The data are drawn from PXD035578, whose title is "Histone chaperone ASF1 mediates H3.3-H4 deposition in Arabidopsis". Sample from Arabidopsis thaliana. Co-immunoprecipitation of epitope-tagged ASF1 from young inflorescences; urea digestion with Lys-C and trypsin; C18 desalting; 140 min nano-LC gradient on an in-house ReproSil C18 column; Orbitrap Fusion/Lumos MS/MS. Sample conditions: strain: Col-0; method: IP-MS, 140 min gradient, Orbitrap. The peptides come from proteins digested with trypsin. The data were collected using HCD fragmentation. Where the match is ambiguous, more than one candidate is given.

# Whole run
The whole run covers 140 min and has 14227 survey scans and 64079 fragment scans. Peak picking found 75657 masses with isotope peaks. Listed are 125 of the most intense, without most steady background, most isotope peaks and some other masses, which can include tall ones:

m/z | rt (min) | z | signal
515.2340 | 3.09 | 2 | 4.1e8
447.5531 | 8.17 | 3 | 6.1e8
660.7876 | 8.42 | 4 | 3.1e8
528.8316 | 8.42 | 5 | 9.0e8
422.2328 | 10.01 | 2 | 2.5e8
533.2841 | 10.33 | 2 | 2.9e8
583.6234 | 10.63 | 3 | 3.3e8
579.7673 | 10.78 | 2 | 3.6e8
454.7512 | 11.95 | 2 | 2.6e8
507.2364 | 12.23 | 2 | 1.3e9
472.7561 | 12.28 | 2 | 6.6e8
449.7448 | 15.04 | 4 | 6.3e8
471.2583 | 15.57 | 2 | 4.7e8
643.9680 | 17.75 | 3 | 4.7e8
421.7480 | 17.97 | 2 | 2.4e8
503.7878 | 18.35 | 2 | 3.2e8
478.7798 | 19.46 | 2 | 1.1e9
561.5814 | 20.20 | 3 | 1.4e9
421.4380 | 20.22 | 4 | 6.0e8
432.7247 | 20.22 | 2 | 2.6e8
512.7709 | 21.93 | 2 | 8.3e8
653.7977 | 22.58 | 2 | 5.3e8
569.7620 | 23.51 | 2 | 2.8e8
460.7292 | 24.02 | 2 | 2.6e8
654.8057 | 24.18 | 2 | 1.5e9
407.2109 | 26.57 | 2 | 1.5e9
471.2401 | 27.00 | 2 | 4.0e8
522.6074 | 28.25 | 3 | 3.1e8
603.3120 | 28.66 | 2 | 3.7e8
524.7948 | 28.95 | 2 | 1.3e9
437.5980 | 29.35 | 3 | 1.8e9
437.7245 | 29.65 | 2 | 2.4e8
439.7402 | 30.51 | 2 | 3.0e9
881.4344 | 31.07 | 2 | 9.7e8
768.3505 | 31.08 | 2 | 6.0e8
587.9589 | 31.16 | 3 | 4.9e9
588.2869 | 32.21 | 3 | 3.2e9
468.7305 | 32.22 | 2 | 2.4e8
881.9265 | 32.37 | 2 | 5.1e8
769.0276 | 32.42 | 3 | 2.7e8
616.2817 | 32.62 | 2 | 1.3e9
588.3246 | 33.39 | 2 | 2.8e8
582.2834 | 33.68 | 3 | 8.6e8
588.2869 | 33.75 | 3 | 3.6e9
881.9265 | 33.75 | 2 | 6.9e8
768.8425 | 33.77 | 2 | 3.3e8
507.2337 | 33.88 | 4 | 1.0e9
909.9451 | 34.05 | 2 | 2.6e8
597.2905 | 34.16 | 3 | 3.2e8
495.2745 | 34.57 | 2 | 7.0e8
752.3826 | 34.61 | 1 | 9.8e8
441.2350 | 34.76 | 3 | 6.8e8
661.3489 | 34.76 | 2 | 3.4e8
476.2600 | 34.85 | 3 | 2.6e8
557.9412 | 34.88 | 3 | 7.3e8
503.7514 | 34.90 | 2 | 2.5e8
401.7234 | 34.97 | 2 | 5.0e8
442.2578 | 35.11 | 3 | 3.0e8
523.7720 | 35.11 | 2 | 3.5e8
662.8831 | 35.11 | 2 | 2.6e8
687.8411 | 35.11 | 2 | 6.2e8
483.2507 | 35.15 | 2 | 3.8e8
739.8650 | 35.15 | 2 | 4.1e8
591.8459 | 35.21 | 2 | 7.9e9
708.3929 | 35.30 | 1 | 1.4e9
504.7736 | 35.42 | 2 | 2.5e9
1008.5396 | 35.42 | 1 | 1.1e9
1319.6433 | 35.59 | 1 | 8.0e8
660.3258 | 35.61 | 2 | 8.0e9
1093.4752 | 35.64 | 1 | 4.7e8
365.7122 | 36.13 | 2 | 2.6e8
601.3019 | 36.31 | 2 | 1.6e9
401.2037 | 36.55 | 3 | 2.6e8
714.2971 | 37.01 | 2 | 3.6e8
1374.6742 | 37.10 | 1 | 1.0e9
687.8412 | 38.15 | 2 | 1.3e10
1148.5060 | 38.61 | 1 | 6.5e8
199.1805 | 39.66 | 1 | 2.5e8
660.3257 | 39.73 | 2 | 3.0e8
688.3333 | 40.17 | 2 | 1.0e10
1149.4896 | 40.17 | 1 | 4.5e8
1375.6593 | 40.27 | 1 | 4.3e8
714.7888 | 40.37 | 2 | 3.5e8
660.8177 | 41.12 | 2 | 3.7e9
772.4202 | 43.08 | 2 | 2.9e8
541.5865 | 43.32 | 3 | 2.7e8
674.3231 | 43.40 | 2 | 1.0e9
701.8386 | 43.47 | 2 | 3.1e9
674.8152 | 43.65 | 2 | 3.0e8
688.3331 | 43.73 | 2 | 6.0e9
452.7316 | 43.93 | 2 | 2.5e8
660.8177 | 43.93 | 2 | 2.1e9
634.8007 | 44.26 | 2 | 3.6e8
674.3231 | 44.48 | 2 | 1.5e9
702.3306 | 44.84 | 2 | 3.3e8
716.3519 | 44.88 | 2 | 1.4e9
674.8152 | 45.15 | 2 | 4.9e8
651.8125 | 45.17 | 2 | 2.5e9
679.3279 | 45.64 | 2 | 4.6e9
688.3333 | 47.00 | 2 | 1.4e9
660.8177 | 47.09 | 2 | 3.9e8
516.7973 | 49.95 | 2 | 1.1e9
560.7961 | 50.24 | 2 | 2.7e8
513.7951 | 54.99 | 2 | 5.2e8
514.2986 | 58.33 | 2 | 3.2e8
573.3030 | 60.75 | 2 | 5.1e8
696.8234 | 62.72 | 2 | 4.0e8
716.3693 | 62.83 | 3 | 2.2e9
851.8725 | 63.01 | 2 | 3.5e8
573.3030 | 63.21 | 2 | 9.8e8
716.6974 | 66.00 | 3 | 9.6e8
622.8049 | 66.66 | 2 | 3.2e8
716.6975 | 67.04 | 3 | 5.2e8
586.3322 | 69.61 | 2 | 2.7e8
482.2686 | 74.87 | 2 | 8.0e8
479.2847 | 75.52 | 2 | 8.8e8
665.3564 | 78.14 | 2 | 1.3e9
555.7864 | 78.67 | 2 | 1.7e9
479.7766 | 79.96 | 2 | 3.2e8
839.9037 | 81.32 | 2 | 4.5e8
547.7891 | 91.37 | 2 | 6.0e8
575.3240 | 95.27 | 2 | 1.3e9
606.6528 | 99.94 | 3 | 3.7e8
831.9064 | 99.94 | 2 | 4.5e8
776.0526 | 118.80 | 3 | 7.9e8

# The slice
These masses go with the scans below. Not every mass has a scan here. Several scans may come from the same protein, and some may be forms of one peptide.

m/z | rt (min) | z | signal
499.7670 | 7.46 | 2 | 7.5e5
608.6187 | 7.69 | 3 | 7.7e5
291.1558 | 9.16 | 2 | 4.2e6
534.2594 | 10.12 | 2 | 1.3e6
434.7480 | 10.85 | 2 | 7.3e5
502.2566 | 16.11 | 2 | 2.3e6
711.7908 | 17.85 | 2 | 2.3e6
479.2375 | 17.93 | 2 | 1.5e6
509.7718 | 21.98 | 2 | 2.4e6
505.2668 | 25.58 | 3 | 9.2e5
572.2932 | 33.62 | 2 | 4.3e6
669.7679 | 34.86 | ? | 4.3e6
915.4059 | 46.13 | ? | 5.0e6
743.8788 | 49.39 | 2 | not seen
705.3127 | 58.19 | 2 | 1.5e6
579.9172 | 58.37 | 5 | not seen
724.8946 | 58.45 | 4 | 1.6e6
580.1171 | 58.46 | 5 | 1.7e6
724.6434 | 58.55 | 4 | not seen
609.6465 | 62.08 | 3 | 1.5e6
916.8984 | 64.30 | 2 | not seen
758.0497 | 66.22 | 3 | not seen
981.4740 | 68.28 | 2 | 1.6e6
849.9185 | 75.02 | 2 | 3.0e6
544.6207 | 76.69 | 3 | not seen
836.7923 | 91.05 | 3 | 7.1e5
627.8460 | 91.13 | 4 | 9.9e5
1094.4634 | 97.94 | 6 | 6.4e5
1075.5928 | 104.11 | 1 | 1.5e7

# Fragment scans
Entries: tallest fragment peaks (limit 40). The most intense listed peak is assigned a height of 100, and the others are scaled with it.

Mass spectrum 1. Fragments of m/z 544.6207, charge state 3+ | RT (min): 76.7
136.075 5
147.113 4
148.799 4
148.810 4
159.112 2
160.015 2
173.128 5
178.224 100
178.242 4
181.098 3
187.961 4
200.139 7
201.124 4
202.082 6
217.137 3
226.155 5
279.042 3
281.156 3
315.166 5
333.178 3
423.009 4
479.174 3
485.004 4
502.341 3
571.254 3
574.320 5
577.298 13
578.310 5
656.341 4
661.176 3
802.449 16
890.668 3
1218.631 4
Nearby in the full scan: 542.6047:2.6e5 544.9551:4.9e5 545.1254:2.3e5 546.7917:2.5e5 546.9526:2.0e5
Proposed peptide: VSNIMGIDPKPFDAK, highly likely
Protein: Protein LEO1 homolog (VIP4, Q9FNQ0)
Fragment matches: {"y1": 147.113, "a2": 159.112, "y2-H2O": 200.139, "y2-NH3": 201.124, "y3-H2O": 315.166, "y3": 333.178, "y5": 577.298, "int. PKPFDA": 656.341, "y7": 802.449, "y11": 1218.631}

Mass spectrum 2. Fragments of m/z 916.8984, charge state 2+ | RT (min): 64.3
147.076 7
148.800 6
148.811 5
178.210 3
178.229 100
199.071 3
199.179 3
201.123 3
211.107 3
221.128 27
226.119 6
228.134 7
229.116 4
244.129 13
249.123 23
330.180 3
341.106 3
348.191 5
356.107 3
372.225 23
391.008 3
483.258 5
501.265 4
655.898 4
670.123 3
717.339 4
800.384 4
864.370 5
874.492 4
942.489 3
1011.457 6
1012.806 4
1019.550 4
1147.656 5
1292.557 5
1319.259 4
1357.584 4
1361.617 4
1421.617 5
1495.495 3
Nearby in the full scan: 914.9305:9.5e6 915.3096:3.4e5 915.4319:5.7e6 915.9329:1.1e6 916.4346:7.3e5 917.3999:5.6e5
Proposed peptide: TFVEEDTFM[Oxidation]TDEPGAK, highly likely
Protein: Protein LEO1 homolog (VIP4, Q9FNQ0)
Fragment matches: {"y2-NH3": 201.123, "a2": 221.128, "int. PGA": 226.119, "b2": 249.123, "b3-H2O": 330.180, "b3": 348.191, "y4": 372.225, "y5-H2O": 483.258, "y5": 501.265, "y7": 717.339, "y8": 864.370, "y9": 1011.457, "y12-CH4SO": 1292.557}

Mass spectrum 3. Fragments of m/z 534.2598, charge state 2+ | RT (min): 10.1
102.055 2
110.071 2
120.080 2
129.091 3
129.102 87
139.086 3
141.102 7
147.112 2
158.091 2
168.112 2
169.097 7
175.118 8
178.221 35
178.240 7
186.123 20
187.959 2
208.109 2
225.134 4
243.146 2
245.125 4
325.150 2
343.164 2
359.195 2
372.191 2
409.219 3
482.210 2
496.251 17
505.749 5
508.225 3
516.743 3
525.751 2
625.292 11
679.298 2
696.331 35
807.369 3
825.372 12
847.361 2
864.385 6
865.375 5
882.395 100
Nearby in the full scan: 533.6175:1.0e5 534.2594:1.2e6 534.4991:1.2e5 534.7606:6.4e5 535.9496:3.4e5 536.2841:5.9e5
Proposed peptide: GKGEAESFSR, almost certain
Protein: Plastidial pyruvate kinase 4, chloroplastic (PKP4, Q9M3B6)
Fragment matches: {"imm(E)": 102.055, "imm(F)": 120.080, "y1-NH3": 158.091, "b2-H2O": 168.112, "b2-NH3": 169.097, "y1": 175.118, "b2": 186.123, "b3-H2O": 225.134, "b3": 243.146, "y2-NH3": 245.125, "b4": 372.191, "y3": 409.219, "y4": 496.251, "y9 2+": 505.749, "prec-NH3 2+": 525.751, "y5": 625.292, "y6-NH3": 679.298, "y6": 696.331, "y7-H2O": 807.369, "y7": 825.372, "y8-H2O": 864.385, "y8-NH3": 865.375, "y8": 882.395}

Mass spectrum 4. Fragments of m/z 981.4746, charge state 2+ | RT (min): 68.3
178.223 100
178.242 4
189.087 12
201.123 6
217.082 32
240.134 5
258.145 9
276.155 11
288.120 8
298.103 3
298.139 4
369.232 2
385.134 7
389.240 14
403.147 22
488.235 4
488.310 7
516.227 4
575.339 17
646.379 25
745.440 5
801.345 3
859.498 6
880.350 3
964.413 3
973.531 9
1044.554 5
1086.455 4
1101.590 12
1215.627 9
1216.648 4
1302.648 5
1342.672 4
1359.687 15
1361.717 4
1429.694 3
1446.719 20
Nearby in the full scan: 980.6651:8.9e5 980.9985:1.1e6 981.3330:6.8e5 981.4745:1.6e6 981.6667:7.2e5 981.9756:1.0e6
Proposed peptide: SEADLSGSNGANNVASVIEK, about even; or SEADLSGSNGANNVASVLEK, about even
Leucine and isoleucine cannot be told apart here.
Protein: Plastidial pyruvate kinase 4, chloroplastic (PKP4, Q9M3B6)
Fragment matches for the first candidate: {"a2": 189.087, "int. LS": 201.123, "b2": 217.082, "y2-H2O": 258.145, "y2": 276.155, "b3": 288.120, "b4-H2O": 385.134, "y3": 389.240, "b4": 403.147, "a5": 488.235, "y4": 488.310, "b5": 516.227, "y5": 575.339, "y6": 646.379, "y7": 745.440, "y8": 859.498, "y9": 973.531, "y10": 1044.554, "y11": 1101.590, "y12": 1215.627, "y13": 1302.648, "y14-NH3": 1342.672, "y14": 1359.687, "y15-NH3": 1429.694, "y15": 1446.719}

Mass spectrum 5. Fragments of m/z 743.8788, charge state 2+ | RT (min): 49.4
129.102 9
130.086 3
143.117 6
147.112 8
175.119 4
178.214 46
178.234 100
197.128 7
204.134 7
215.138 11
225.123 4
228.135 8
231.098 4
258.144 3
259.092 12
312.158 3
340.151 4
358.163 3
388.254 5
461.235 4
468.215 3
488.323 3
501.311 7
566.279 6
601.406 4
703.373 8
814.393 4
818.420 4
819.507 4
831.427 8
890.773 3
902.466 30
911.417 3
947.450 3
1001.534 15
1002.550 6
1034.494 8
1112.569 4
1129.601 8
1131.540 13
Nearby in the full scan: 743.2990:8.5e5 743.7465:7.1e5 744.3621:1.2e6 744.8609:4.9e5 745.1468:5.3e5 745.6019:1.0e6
Proposed peptide: EEVQVAQSDVNIR, almost certain
Protein: Protein LEO1 homolog (VIP4, Q9FNQ0)
Fragment matches: {"y1": 175.119, "a2": 231.098, "b2": 259.092, "b3-H2O": 340.151, "b3": 358.163, "b4-H2O": 468.215, "y4": 501.311, "y6": 703.373, "y7-NH3": 814.393, "y7": 831.427, "y8": 902.466, "y9": 1001.534, "y10-NH3": 1112.569, "y10": 1129.601}

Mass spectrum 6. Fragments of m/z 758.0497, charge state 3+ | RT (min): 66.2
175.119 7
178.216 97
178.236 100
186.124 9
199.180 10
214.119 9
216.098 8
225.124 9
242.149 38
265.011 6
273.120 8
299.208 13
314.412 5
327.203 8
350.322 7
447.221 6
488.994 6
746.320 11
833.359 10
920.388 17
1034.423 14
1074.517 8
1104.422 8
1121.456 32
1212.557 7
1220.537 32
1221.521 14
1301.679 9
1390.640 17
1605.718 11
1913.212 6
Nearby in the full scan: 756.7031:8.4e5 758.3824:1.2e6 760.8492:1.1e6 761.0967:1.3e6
Proposed peptide: LQLGGVVSQGIVSNSSSSC[Carbamidomethyl]QHK, highly likely
Protein: Uncharacterized protein (C24_LOCUS26756, A0A5S9YIJ5)
Fragment matches: {"int. GGV": 214.119, "b2-NH3": 225.124, "b2": 242.149, "int. SQG": 273.120, "int. LGGV": 327.203, "y6": 746.320, "y7": 833.359, "y8": 920.388, "y9": 1034.423, "y10-NH3": 1104.422, "y10": 1121.456, "y11": 1220.537, "y13": 1390.640, "y15": 1605.718}

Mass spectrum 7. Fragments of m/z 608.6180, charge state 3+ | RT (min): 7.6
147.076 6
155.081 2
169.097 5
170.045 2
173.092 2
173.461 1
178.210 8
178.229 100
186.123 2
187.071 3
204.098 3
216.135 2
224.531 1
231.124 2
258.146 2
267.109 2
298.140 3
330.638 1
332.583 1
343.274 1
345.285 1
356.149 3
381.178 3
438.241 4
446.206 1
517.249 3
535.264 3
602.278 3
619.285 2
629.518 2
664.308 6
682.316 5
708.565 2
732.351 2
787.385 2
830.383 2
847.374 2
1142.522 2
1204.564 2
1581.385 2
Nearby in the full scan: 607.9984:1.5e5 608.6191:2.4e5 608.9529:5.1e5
Proposed peptide: EASKHEPEEGKPAETGQ, highly likely
Protein: 14-3-3-like protein GF14 nu (GRF7, Q96300)
Fragment matches: {"y1": 147.076, "a2": 173.092, "y2-NH3": 187.071, "y2": 204.098, "int. PAE": 298.140, "b7-H2O 2+": 381.178, "b5-H2O": 535.264, "y6": 602.278, "b6-H2O": 664.308, "b6": 682.316, "y8": 787.385, "b16-H2O 2+": 830.383, "y11": 1142.522, "b11-H2O": 1204.564}

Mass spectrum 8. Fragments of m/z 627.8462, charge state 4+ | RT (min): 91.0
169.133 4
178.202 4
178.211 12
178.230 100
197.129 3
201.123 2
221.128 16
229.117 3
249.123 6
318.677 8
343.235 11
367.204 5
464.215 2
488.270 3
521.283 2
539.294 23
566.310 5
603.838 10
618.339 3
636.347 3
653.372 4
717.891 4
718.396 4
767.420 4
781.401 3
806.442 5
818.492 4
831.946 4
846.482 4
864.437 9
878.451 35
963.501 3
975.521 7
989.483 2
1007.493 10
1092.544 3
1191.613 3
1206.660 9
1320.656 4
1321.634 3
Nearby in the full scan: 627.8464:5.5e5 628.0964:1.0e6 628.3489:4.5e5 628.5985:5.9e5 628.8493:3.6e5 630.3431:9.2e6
Proposed peptide: ERPVGPPLEVEVPFRPPPGDPVK, highly likely
Protein: Protein LEO1 homolog (VIP4, Q9FNQ0)
Fragment matches: {"b6 2+": 318.677, "y3": 343.235, "b7 2+": 367.204, "int. PPPGD": 464.215, "b9 2+": 488.270, "b5-H2O": 521.283, "b5": 539.294, "y11 2+": 603.838, "b6-H2O": 618.339, "b6": 636.347, "y12 2+": 653.372, "y13 2+": 717.891, "y13 2+ isotope": 718.396, "y14 2+": 767.420, "y8": 806.442, "a8": 818.492, "y15 2+": 831.946, "b8": 846.482, "b9": 975.521, "y11": 1206.660}

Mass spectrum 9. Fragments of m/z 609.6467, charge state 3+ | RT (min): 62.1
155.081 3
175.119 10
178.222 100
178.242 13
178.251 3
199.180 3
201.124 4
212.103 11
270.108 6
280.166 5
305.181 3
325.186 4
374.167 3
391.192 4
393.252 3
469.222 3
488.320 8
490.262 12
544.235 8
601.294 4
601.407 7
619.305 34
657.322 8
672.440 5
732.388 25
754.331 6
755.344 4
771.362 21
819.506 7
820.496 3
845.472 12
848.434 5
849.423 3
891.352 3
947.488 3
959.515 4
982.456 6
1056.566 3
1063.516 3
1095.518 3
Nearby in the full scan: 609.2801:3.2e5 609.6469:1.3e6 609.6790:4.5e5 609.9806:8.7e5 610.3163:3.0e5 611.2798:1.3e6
Proposed peptide: KANDDINPNLIEVSER, almost certain
Protein: Protein RDM16 (RDM16, Q9C7E7)
Fragment matches: {"y1": 175.119, "int. NP": 212.103, "int. INP": 325.186, "y3-NH3": 374.167, "y3": 391.192, "y4": 490.262, "b5": 544.235, "y5-H2O": 601.294, "y5": 619.305, "b6": 657.322, "y6": 732.388, "b7-NH3": 754.331, "b7": 771.362, "y7": 845.472, "y8": 959.515, "b9": 982.456, "y9": 1056.566}

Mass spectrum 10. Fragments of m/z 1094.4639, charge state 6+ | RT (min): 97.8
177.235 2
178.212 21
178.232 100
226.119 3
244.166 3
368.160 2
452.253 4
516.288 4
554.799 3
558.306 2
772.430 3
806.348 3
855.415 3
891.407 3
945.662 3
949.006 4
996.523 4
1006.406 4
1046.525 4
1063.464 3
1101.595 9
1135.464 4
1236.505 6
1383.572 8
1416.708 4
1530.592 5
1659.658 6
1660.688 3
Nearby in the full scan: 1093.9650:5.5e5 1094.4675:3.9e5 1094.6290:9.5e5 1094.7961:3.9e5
Proposed peptide: no peptide assigned

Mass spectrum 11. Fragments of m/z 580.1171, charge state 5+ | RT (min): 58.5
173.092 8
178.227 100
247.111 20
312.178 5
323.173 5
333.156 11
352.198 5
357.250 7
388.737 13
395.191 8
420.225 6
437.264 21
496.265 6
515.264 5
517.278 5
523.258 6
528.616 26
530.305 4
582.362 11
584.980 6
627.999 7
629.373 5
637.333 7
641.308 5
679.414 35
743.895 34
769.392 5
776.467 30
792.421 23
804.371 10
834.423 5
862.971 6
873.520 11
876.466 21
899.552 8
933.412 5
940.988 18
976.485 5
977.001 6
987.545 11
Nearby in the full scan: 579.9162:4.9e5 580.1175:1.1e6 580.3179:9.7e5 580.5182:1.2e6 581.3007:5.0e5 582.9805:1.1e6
Proposed peptide: LTHYIEHPRPIEPPAEAAPPPPQPLK isolated at M+1, highly likely
Protein: Protein RDM16 (RDM16, Q9C7E7)
Fragment matches: {"int. PPQ": 323.173, "b3": 352.198, "y3": 357.250, "y7 2+": 388.737, "int. EPPA": 395.191, "int. PPPQ": 420.225, "y8 2+": 437.264, "b12 3+": 496.265, "b4": 515.264, "int. PPPPQ": 517.278, "b13 3+": 528.616, "y5": 582.362, "y6": 679.414, "b12 2+": 743.895, "y7": 776.467, "b13 2+": 792.421, "y8": 873.520, "b15 2+": 876.466, "b16 2+": 940.988}

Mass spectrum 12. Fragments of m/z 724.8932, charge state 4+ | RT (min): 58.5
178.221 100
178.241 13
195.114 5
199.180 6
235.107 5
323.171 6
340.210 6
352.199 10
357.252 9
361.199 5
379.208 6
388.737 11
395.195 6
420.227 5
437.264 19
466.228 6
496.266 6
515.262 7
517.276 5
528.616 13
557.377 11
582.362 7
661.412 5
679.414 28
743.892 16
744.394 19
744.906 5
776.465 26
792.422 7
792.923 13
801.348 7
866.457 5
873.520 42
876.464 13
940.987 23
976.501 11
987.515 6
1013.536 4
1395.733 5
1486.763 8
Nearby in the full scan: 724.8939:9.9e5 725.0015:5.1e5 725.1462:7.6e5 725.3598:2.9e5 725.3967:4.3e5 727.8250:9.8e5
Proposed peptide: LTHYIEHPRPIEPPAEAAPPPPQPLK isolated at M+1, highly likely
Protein: Protein RDM16 (RDM16, Q9C7E7)
Fragment matches: {"int. PP": 195.114, "int. PPQ": 323.171, "y6 2+": 340.210, "b3": 352.199, "y3": 357.252, "y7 2+": 388.737, "int. EPPA": 395.195, "int. PPPQ": 420.227, "y8 2+": 437.264, "int. PPAEA": 466.228, "b12 3+": 496.266, "b4": 515.262, "int. PPPPQ": 517.276, "b13 3+": 528.616, "y5": 582.362, "y6": 679.414, "b12 2+": 743.892, "b12 2+ isotope": 744.394, "y7": 776.465, "b13 2+": 792.422, "b13 2+ isotope": 792.923, "y8": 873.520, "b15 2+": 876.464, "b16 2+": 940.987, "b17 2+": 976.501}

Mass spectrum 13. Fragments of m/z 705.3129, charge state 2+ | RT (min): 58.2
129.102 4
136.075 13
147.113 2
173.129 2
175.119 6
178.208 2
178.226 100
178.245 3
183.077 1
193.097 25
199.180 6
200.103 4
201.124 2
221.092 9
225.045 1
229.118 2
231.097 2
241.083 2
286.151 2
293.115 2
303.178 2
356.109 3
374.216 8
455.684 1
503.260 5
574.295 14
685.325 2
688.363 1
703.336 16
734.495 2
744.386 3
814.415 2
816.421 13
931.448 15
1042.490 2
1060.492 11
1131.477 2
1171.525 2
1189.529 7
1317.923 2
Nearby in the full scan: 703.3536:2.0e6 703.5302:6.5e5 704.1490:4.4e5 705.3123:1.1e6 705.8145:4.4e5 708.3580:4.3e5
Proposed peptide: GYEEDLEAEAQR, almost certain
Protein: Protein LEO1 homolog (VIP4, Q9FNQ0)
Fragment matches: {"imm(Y)": 136.075, "y1": 175.119, "a2": 193.097, "int. AQ": 200.103, "int. DL-CO": 201.124, "b2": 221.092, "int. DL": 229.118, "y2-NH3": 286.151, "int. YE": 293.115, "y2": 303.178, "y3": 374.216, "y4": 503.260, "y5": 574.295, "y6-H2O": 685.325, "y6": 703.336, "y7": 816.421, "y8": 931.448, "y9-H2O": 1042.490, "y9": 1060.492, "y10-H2O": 1171.525, "y10": 1189.529}

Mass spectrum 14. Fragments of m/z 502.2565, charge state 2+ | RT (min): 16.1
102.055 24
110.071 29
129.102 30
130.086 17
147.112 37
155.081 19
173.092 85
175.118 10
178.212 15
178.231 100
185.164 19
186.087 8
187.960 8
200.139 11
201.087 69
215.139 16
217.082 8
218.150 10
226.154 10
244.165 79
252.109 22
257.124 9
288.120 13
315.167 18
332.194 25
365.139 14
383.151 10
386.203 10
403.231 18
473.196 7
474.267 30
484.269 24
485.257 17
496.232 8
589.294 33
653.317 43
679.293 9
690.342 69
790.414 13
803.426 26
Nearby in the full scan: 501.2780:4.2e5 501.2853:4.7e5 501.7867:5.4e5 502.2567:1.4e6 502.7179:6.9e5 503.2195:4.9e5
Proposed peptide: AEITDAANAK, almost certain
Protein: Plastidial pyruvate kinase 4, chloroplastic (PKP4, Q9M3B6)
Fragment matches: {"imm(E)": 102.055, "y1-H2O": 129.102, "y1-NH3": 130.086, "y1": 147.112, "a2": 173.092, "int. AN": 186.087, "y2-H2O": 200.139, "b2": 201.087, "int. IT": 215.139, "int. TD": 217.082, "y2": 218.150, "int. AAN": 257.124, "int. TDA": 288.120, "y3-NH3": 315.167, "y3": 332.194, "y4-NH3": 386.203, "y4": 403.231, "y5": 474.267, "y6": 589.294, "y7": 690.342, "y8": 803.426}

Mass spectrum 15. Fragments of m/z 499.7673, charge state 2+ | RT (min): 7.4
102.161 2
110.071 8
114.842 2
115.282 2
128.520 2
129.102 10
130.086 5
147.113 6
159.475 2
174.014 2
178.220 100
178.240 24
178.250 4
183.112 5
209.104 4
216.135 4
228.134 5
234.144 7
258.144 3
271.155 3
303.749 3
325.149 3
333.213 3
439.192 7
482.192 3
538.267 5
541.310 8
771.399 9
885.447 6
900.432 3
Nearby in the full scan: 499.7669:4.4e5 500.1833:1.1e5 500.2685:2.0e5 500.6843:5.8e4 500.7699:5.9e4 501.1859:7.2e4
Proposed peptide: LNTEHAVSK, almost certain
Protein: Uncharacterized protein (C24_LOCUS26756, A0A5S9YIJ5)
Fragment matches: {"imm(H)": 110.071, "y1-H2O": 129.102, "y1-NH3": 130.086, "y1": 147.113, "y2-H2O": 216.135, "b2": 228.134, "y2": 234.144, "int. AVS": 258.144, "y5 2+": 271.155, "b6-NH3 2+": 325.149, "y3": 333.213, "int. TEHA": 439.192, "y5": 541.310, "y7": 771.399, "y8": 885.447}

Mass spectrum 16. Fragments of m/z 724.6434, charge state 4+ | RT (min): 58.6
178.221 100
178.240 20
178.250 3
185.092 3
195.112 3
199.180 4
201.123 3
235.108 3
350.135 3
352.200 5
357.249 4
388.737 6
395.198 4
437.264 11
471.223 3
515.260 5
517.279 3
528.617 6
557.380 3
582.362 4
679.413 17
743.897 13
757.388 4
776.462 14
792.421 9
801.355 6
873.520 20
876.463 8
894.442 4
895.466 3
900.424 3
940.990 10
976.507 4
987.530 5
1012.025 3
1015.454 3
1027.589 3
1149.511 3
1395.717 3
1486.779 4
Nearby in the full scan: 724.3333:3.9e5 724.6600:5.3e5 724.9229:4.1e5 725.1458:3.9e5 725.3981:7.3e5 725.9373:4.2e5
Proposed peptide: LTHYIEHPRPIEPPAEAAPPPPQPLK, almost certain
Protein: Protein RDM16 (RDM16, Q9C7E7)
Fragment matches: {"int. PP": 195.112, "b3": 352.200, "y3": 357.249, "y7 2+": 388.737, "y8 2+": 437.264, "b4": 515.260, "int. PPPPQ": 517.279, "b13 3+": 528.617, "y5": 582.362, "y6": 679.413, "b12 2+": 743.897, "b6": 757.388, "y7": 776.462, "b13 2+": 792.421, "y8": 873.520, "b15 2+": 876.463, "b7": 894.442, "b16 2+": 940.990, "b17 2+": 976.507, "b18 2+": 1012.025, "b12": 1486.779}

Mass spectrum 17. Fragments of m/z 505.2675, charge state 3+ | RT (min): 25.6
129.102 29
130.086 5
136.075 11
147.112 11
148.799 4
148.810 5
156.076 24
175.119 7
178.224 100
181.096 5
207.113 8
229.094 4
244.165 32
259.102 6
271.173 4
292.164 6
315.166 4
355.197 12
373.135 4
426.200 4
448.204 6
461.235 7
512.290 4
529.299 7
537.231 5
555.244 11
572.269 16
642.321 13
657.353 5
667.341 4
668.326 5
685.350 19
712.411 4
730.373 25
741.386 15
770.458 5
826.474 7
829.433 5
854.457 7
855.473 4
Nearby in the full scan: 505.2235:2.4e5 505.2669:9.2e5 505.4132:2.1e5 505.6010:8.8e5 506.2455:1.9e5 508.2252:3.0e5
Proposed peptide: KADEQIVSNGVEPK, almost certain
Protein: hypothetical protein (AT9943_LOCUS16103, A0A7G2F242)
Fragment matches: {"y1-H2O": 129.102, "y1-NH3": 130.086, "y1": 147.112, "y2": 244.165, "int. SNG": 259.102, "b3": 315.166, "y3-H2O": 355.197, "int. DEQ": 373.135, "b4-H2O": 426.200, "y5": 529.299, "b5-NH3": 555.244, "b5": 572.269, "a6": 657.353, "b6-H2O": 667.341, "b6-NH3": 668.326, "b6": 685.350, "y7": 730.373, "y8": 829.433}

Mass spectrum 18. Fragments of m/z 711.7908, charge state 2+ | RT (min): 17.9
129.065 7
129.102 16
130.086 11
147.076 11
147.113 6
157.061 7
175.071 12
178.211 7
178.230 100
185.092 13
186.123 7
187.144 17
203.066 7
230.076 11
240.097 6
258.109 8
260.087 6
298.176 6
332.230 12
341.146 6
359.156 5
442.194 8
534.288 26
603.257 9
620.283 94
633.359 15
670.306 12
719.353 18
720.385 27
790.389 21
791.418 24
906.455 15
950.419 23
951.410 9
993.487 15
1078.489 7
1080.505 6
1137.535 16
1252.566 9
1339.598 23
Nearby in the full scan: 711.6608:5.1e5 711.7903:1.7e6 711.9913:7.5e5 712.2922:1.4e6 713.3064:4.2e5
Proposed peptide: NDDQC[Carbamidomethyl]AVPTC[Carbamidomethyl]SR, almost certain
Protein: Uncharacterized protein (C24_LOCUS26756, A0A5S9YIJ5)
Fragment matches: {"b2": 230.076, "int. VPT": 298.176, "y5-NH3": 603.257, "y5": 620.283, "y6": 719.353, "y7": 790.389, "y8": 950.419, "y9": 1078.489}

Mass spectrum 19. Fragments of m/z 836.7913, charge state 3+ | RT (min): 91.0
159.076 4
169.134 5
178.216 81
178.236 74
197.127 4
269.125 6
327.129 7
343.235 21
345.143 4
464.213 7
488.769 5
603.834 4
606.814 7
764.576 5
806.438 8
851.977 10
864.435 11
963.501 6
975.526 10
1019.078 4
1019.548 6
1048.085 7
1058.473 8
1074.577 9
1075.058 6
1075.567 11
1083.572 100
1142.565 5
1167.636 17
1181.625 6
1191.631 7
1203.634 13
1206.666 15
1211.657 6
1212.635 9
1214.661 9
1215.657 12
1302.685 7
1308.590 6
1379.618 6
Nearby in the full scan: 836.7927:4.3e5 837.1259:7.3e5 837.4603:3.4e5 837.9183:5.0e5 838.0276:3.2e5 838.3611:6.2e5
The same neutral mass as scan 8, at another charge and at about the same time. The peaks in common include scan 8's b9, y3, y8, y11 and y11 2+.
Proposed peptide: ERPVGPPLEVEVPFRPPPGDPVK, highly likely
Protein: Protein LEO1 homolog (VIP4, Q9FNQ0)
Fragment matches: {"b2-NH3": 269.125, "y3": 343.235, "int. PPPGD": 464.213, "y11 2+": 603.834, "y8": 806.438, "b15 2+": 851.977, "b9": 975.526, "b10": 1074.577, "b20-NH3 2+": 1075.058, "b20-NH3 2+ isotope": 1075.567, "b20 2+": 1083.572, "b22 2+": 1181.625, "b11": 1203.634, "y11": 1206.666, "b12": 1302.685}

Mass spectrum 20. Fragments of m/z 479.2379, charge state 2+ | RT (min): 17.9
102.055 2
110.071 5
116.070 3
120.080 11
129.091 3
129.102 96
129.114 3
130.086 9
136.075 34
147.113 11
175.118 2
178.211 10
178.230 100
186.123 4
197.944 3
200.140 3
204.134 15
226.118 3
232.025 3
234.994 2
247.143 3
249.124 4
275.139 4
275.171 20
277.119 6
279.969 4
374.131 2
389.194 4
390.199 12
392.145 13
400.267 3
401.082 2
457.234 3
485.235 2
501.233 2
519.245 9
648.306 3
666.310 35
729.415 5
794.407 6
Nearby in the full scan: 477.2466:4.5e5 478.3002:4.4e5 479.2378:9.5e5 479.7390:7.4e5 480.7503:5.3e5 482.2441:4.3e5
Proposed peptide: YKFEDAGK, almost certain
Protein: GroES-like zinc-binding alcohol dehydrogenase family protein (HER2, F4KAS6)
Fragment matches: {"imm(E)": 102.055, "imm(F)": 120.080, "y1-H2O": 129.102, "y1-NH3": 130.086, "imm(Y)": 136.075, "y1": 147.113, "y2-H2O": 186.123, "y2": 204.134, "b2-NH3": 275.139, "y3": 275.171, "y7-NH3 2+": 389.194, "y4": 390.199, "int. FED": 392.145, "y5-H2O": 501.233, "y5": 519.245, "y6-H2O": 648.306, "y6": 666.310, "y7": 794.407}

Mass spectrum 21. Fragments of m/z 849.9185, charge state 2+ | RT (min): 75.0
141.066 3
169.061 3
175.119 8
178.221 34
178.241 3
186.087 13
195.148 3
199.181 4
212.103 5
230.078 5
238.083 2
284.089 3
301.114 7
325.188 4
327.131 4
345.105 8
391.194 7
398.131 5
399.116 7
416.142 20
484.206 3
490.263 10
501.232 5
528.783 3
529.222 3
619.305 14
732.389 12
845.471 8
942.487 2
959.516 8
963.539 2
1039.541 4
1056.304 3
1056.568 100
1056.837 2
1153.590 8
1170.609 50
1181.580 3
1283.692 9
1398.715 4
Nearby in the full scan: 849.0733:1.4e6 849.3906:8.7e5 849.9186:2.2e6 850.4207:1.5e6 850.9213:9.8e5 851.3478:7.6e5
Against scan 9, the neutral mass is about 128.10 Da lighter. The peaks in common include that scan's y1, y3, y4, y5, y6, y7, y8 and y9. Shifted by that mass: that scan's b5 to 416.142 (b4 here), b6 to 529.222 (b5 here).
Proposed peptide: ANDDINPNLIEVSER, almost certain
Protein: Protein RDM16 (RDM16, Q9C7E7)
Fragment matches: {"b2-NH3": 169.061, "y1": 175.119, "b2": 186.087, "int. NP": 212.103, "int. ND": 230.078, "b3-NH3": 284.089, "b3": 301.114, "int. INP": 325.188, "int. NDD": 345.105, "y3": 391.194, "b4-H2O": 398.131, "b4-NH3": 399.116, "b4": 416.142, "y4": 490.263, "a5": 501.232, "y9 2+": 528.783, "b5": 529.222, "y5": 619.305, "y6": 732.389, "y7": 845.471, "y8-NH3": 942.487, "y8": 959.516, "y9-NH3": 1039.541, "y9": 1056.568, "y10-NH3": 1153.590, "y10": 1170.609, "y11": 1283.692, "y12": 1398.715}

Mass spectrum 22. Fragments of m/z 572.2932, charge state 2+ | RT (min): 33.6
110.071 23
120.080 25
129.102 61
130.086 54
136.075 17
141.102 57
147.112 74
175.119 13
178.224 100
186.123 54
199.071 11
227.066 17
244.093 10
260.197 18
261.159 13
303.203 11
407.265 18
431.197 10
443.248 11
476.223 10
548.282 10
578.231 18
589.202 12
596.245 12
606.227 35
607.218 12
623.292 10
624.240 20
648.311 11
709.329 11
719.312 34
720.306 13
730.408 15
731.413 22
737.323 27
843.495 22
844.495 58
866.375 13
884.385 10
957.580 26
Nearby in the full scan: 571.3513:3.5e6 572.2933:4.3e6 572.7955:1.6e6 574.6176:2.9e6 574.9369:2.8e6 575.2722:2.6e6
Proposed peptide: EDQNHLFIK, almost certain
Protein: Protein LEO1 homolog (VIP4, Q9FNQ0)
Fragment matches: {"imm(H)": 110.071, "imm(F)": 120.080, "y1-H2O": 129.102, "y1-NH3": 130.086, "y1": 147.112, "b2-H2O": 227.066, "y2": 260.197, "y3": 407.265, "a5": 596.245, "b5-H2O": 606.227, "b5-NH3": 607.218, "b5": 624.240, "a6": 709.329, "b6-H2O": 719.312, "b6": 737.323, "b7-H2O": 866.375, "b7": 884.385}

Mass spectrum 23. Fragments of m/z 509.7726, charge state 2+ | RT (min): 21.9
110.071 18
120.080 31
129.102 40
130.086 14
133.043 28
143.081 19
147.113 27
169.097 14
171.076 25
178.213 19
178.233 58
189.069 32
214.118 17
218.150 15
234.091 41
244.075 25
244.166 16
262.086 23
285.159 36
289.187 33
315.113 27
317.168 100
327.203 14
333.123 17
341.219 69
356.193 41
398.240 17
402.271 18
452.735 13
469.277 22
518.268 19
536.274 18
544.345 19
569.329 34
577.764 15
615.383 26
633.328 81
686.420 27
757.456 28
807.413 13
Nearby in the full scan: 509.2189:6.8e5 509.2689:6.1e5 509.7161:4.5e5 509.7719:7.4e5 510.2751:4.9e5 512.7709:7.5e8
Proposed peptide: C[Carbamidomethyl]TAAAAAIAAK, almost certain
Protein: Uncharacterized protein (C24_LOCUS26756, A0A5S9YIJ5)
Fragment matches: {"y1-H2O": 129.102, "y1-NH3": 130.086, "a1": 133.043, "y1": 147.113, "int. AAA": 214.118, "y2": 218.150, "a2": 234.091, "b2-H2O": 244.075, "b2": 262.086, "y3": 289.187, "b3-H2O": 315.113, "int. AAAI": 327.203, "b3": 333.123, "y4": 402.271, "y6": 544.345, "y7": 615.383, "y8": 686.420, "y9": 757.456}

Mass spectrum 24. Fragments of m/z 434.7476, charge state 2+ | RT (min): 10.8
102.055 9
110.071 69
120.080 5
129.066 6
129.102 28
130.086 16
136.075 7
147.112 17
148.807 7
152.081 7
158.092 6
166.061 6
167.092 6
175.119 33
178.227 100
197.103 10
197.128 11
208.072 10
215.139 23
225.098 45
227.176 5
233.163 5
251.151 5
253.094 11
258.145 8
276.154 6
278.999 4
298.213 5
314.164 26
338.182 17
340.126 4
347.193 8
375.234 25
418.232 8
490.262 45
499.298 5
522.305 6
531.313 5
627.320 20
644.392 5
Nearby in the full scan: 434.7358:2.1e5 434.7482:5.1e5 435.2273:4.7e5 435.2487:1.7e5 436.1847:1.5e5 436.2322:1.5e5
Proposed peptide: SHLLAAEK, almost certain
Protein: Plastidial pyruvate kinase 4, chloroplastic (PKP4, Q9M3B6)
Fragment matches: {"imm(E)": 102.055, "imm(H)": 110.071, "y1-H2O": 129.102, "y1-NH3": 130.086, "y1": 147.112, "a2": 197.103, "b2": 225.098, "y2-H2O": 258.145, "y2": 276.154, "int. LLA": 298.213, "b3": 338.182, "y3": 347.193, "y4": 418.232, "b5": 522.305, "y5": 531.313, "y6": 644.392}

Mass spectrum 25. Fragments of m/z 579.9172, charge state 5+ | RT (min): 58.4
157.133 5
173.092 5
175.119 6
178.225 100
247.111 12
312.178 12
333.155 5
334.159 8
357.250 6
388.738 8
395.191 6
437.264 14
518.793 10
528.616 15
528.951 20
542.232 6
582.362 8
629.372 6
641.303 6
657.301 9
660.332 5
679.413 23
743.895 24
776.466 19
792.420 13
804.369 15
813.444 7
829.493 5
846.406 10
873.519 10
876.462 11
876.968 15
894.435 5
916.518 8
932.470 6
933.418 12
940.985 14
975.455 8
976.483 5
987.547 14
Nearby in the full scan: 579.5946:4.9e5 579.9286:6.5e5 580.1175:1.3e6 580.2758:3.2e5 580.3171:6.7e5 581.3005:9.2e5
Same neutral mass as scan 16, at another charge and at about the same time. The peaks in common include scan 16's b16 2+, y3, y5, y6, y7, y7 2+, y8 and y8 2+.
Proposed peptide: LTHYIEHPRPIEPPAEAAPPPPQPLK, highly likely
Protein: Protein RDM16 (RDM16, Q9C7E7)
Fragment matches: {"y3": 357.250, "y7 2+": 388.738, "int. EPPA": 395.191, "y8 2+": 437.264, "b13 3+": 528.616, "b13 3+ isotope": 528.951, "y5": 582.362, "y6": 679.413, "b12 2+": 743.895, "y7": 776.466, "b13 2+": 792.420, "y8": 873.519, "b15 2+": 876.462, "b15 2+ isotope": 876.968, "b16-NH3 2+": 932.470, "b16 2+": 940.985}
Further peaks fit a co-eluting peptide: HGYIGEFEYVDDHR [z=3] - y1 175.119, y2 312.178, y4 542.232, y5 641.303, b6 657.301, b7 804.369

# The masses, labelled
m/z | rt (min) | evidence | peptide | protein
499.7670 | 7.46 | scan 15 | LNTEHAVSK | Uncharacterized protein (A0A5S9YIJ5)
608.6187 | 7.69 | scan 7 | EASKHEPEEGKPAETGQ | GRF7
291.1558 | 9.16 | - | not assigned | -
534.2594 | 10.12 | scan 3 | GKGEAESFSR | PKP4
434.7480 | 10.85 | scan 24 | SHLLAAEK | PKP4
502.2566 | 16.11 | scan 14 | AEITDAANAK | PKP4
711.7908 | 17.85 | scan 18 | NDDQC[Carbamidomethyl]AVPTC[Carbamidomethyl]SR | Uncharacterized protein (A0A5S9YIJ5)
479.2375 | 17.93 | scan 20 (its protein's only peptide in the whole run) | YKFEDAGK | HER2 (rests on one peptide)
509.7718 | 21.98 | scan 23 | C[Carbamidomethyl]TAAAAAIAAK | Uncharacterized protein (A0A5S9YIJ5)
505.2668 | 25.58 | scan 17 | KADEQIVSNGVEPK | hypothetical protein (A0A7G2F242)
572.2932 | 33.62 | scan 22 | EDQNHLFIK | VIP4
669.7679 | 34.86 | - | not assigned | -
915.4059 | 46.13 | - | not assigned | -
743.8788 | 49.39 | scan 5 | EEVQVAQSDVNIR | VIP4
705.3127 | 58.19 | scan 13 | GYEEDLEAEAQR | VIP4
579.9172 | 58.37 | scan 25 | LTHYIEHPRPIEPPAEAAPPPPQPLK | RDM16
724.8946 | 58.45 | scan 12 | LTHYIEHPRPIEPPAEAAPPPPQPLK isolated at M+1 | RDM16
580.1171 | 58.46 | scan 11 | LTHYIEHPRPIEPPAEAAPPPPQPLK isolated at M+1 | RDM16
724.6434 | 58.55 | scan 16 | LTHYIEHPRPIEPPAEAAPPPPQPLK | RDM16
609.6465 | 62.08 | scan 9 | KANDDINPNLIEVSER | RDM16
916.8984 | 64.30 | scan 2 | TFVEEDTFM[Oxidation]TDEPGAK | VIP4
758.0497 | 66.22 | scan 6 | LQLGGVVSQGIVSNSSSSC[Carbamidomethyl]QHK | Uncharacterized protein (A0A5S9YIJ5)
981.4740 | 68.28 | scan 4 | SEADLSGSNGANNVASVIEK (I or L uncertain) | PKP4
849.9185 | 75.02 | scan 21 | ANDDINPNLIEVSER | RDM16
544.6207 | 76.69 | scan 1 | VSNIMGIDPKPFDAK | VIP4
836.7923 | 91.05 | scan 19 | ERPVGPPLEVEVPFRPPPGDPVK | VIP4
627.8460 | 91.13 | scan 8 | ERPVGPPLEVEVPFRPPPGDPVK | VIP4
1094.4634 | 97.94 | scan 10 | not assigned | -
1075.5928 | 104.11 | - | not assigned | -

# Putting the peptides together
- Scans 1, 2, 5, 8, 13, 19 and 22: 6 peptides of Protein LEO1 homolog (VIP4, Q9FNQ0). These scans cover residues 157-169, 238-260, 266-296, 352-360 and 476-487 of its 625 residues.
- Scans 3, 4, 14 and 24: 4 peptides of Plastidial pyruvate kinase 4, chloroplastic (PKP4, Q9M3B6). These scans cover residues 54-63, 94-113, 119-126 and 662-671 of its 710 residues.
- Scans 6, 15, 18 and 23: 4 peptides of Uncharacterized protein (C24_LOCUS26756, A0A5S9YIJ5). These scans cover residues 51-61, 130-163 and 166-174 of its 215 residues.
- Scans 9, 11, 12, 16, 21 and 25: 3 peptides of Protein RDM16 (RDM16, Q9C7E7). These scans cover residues 464-479 and 524-549 of its 786 residues.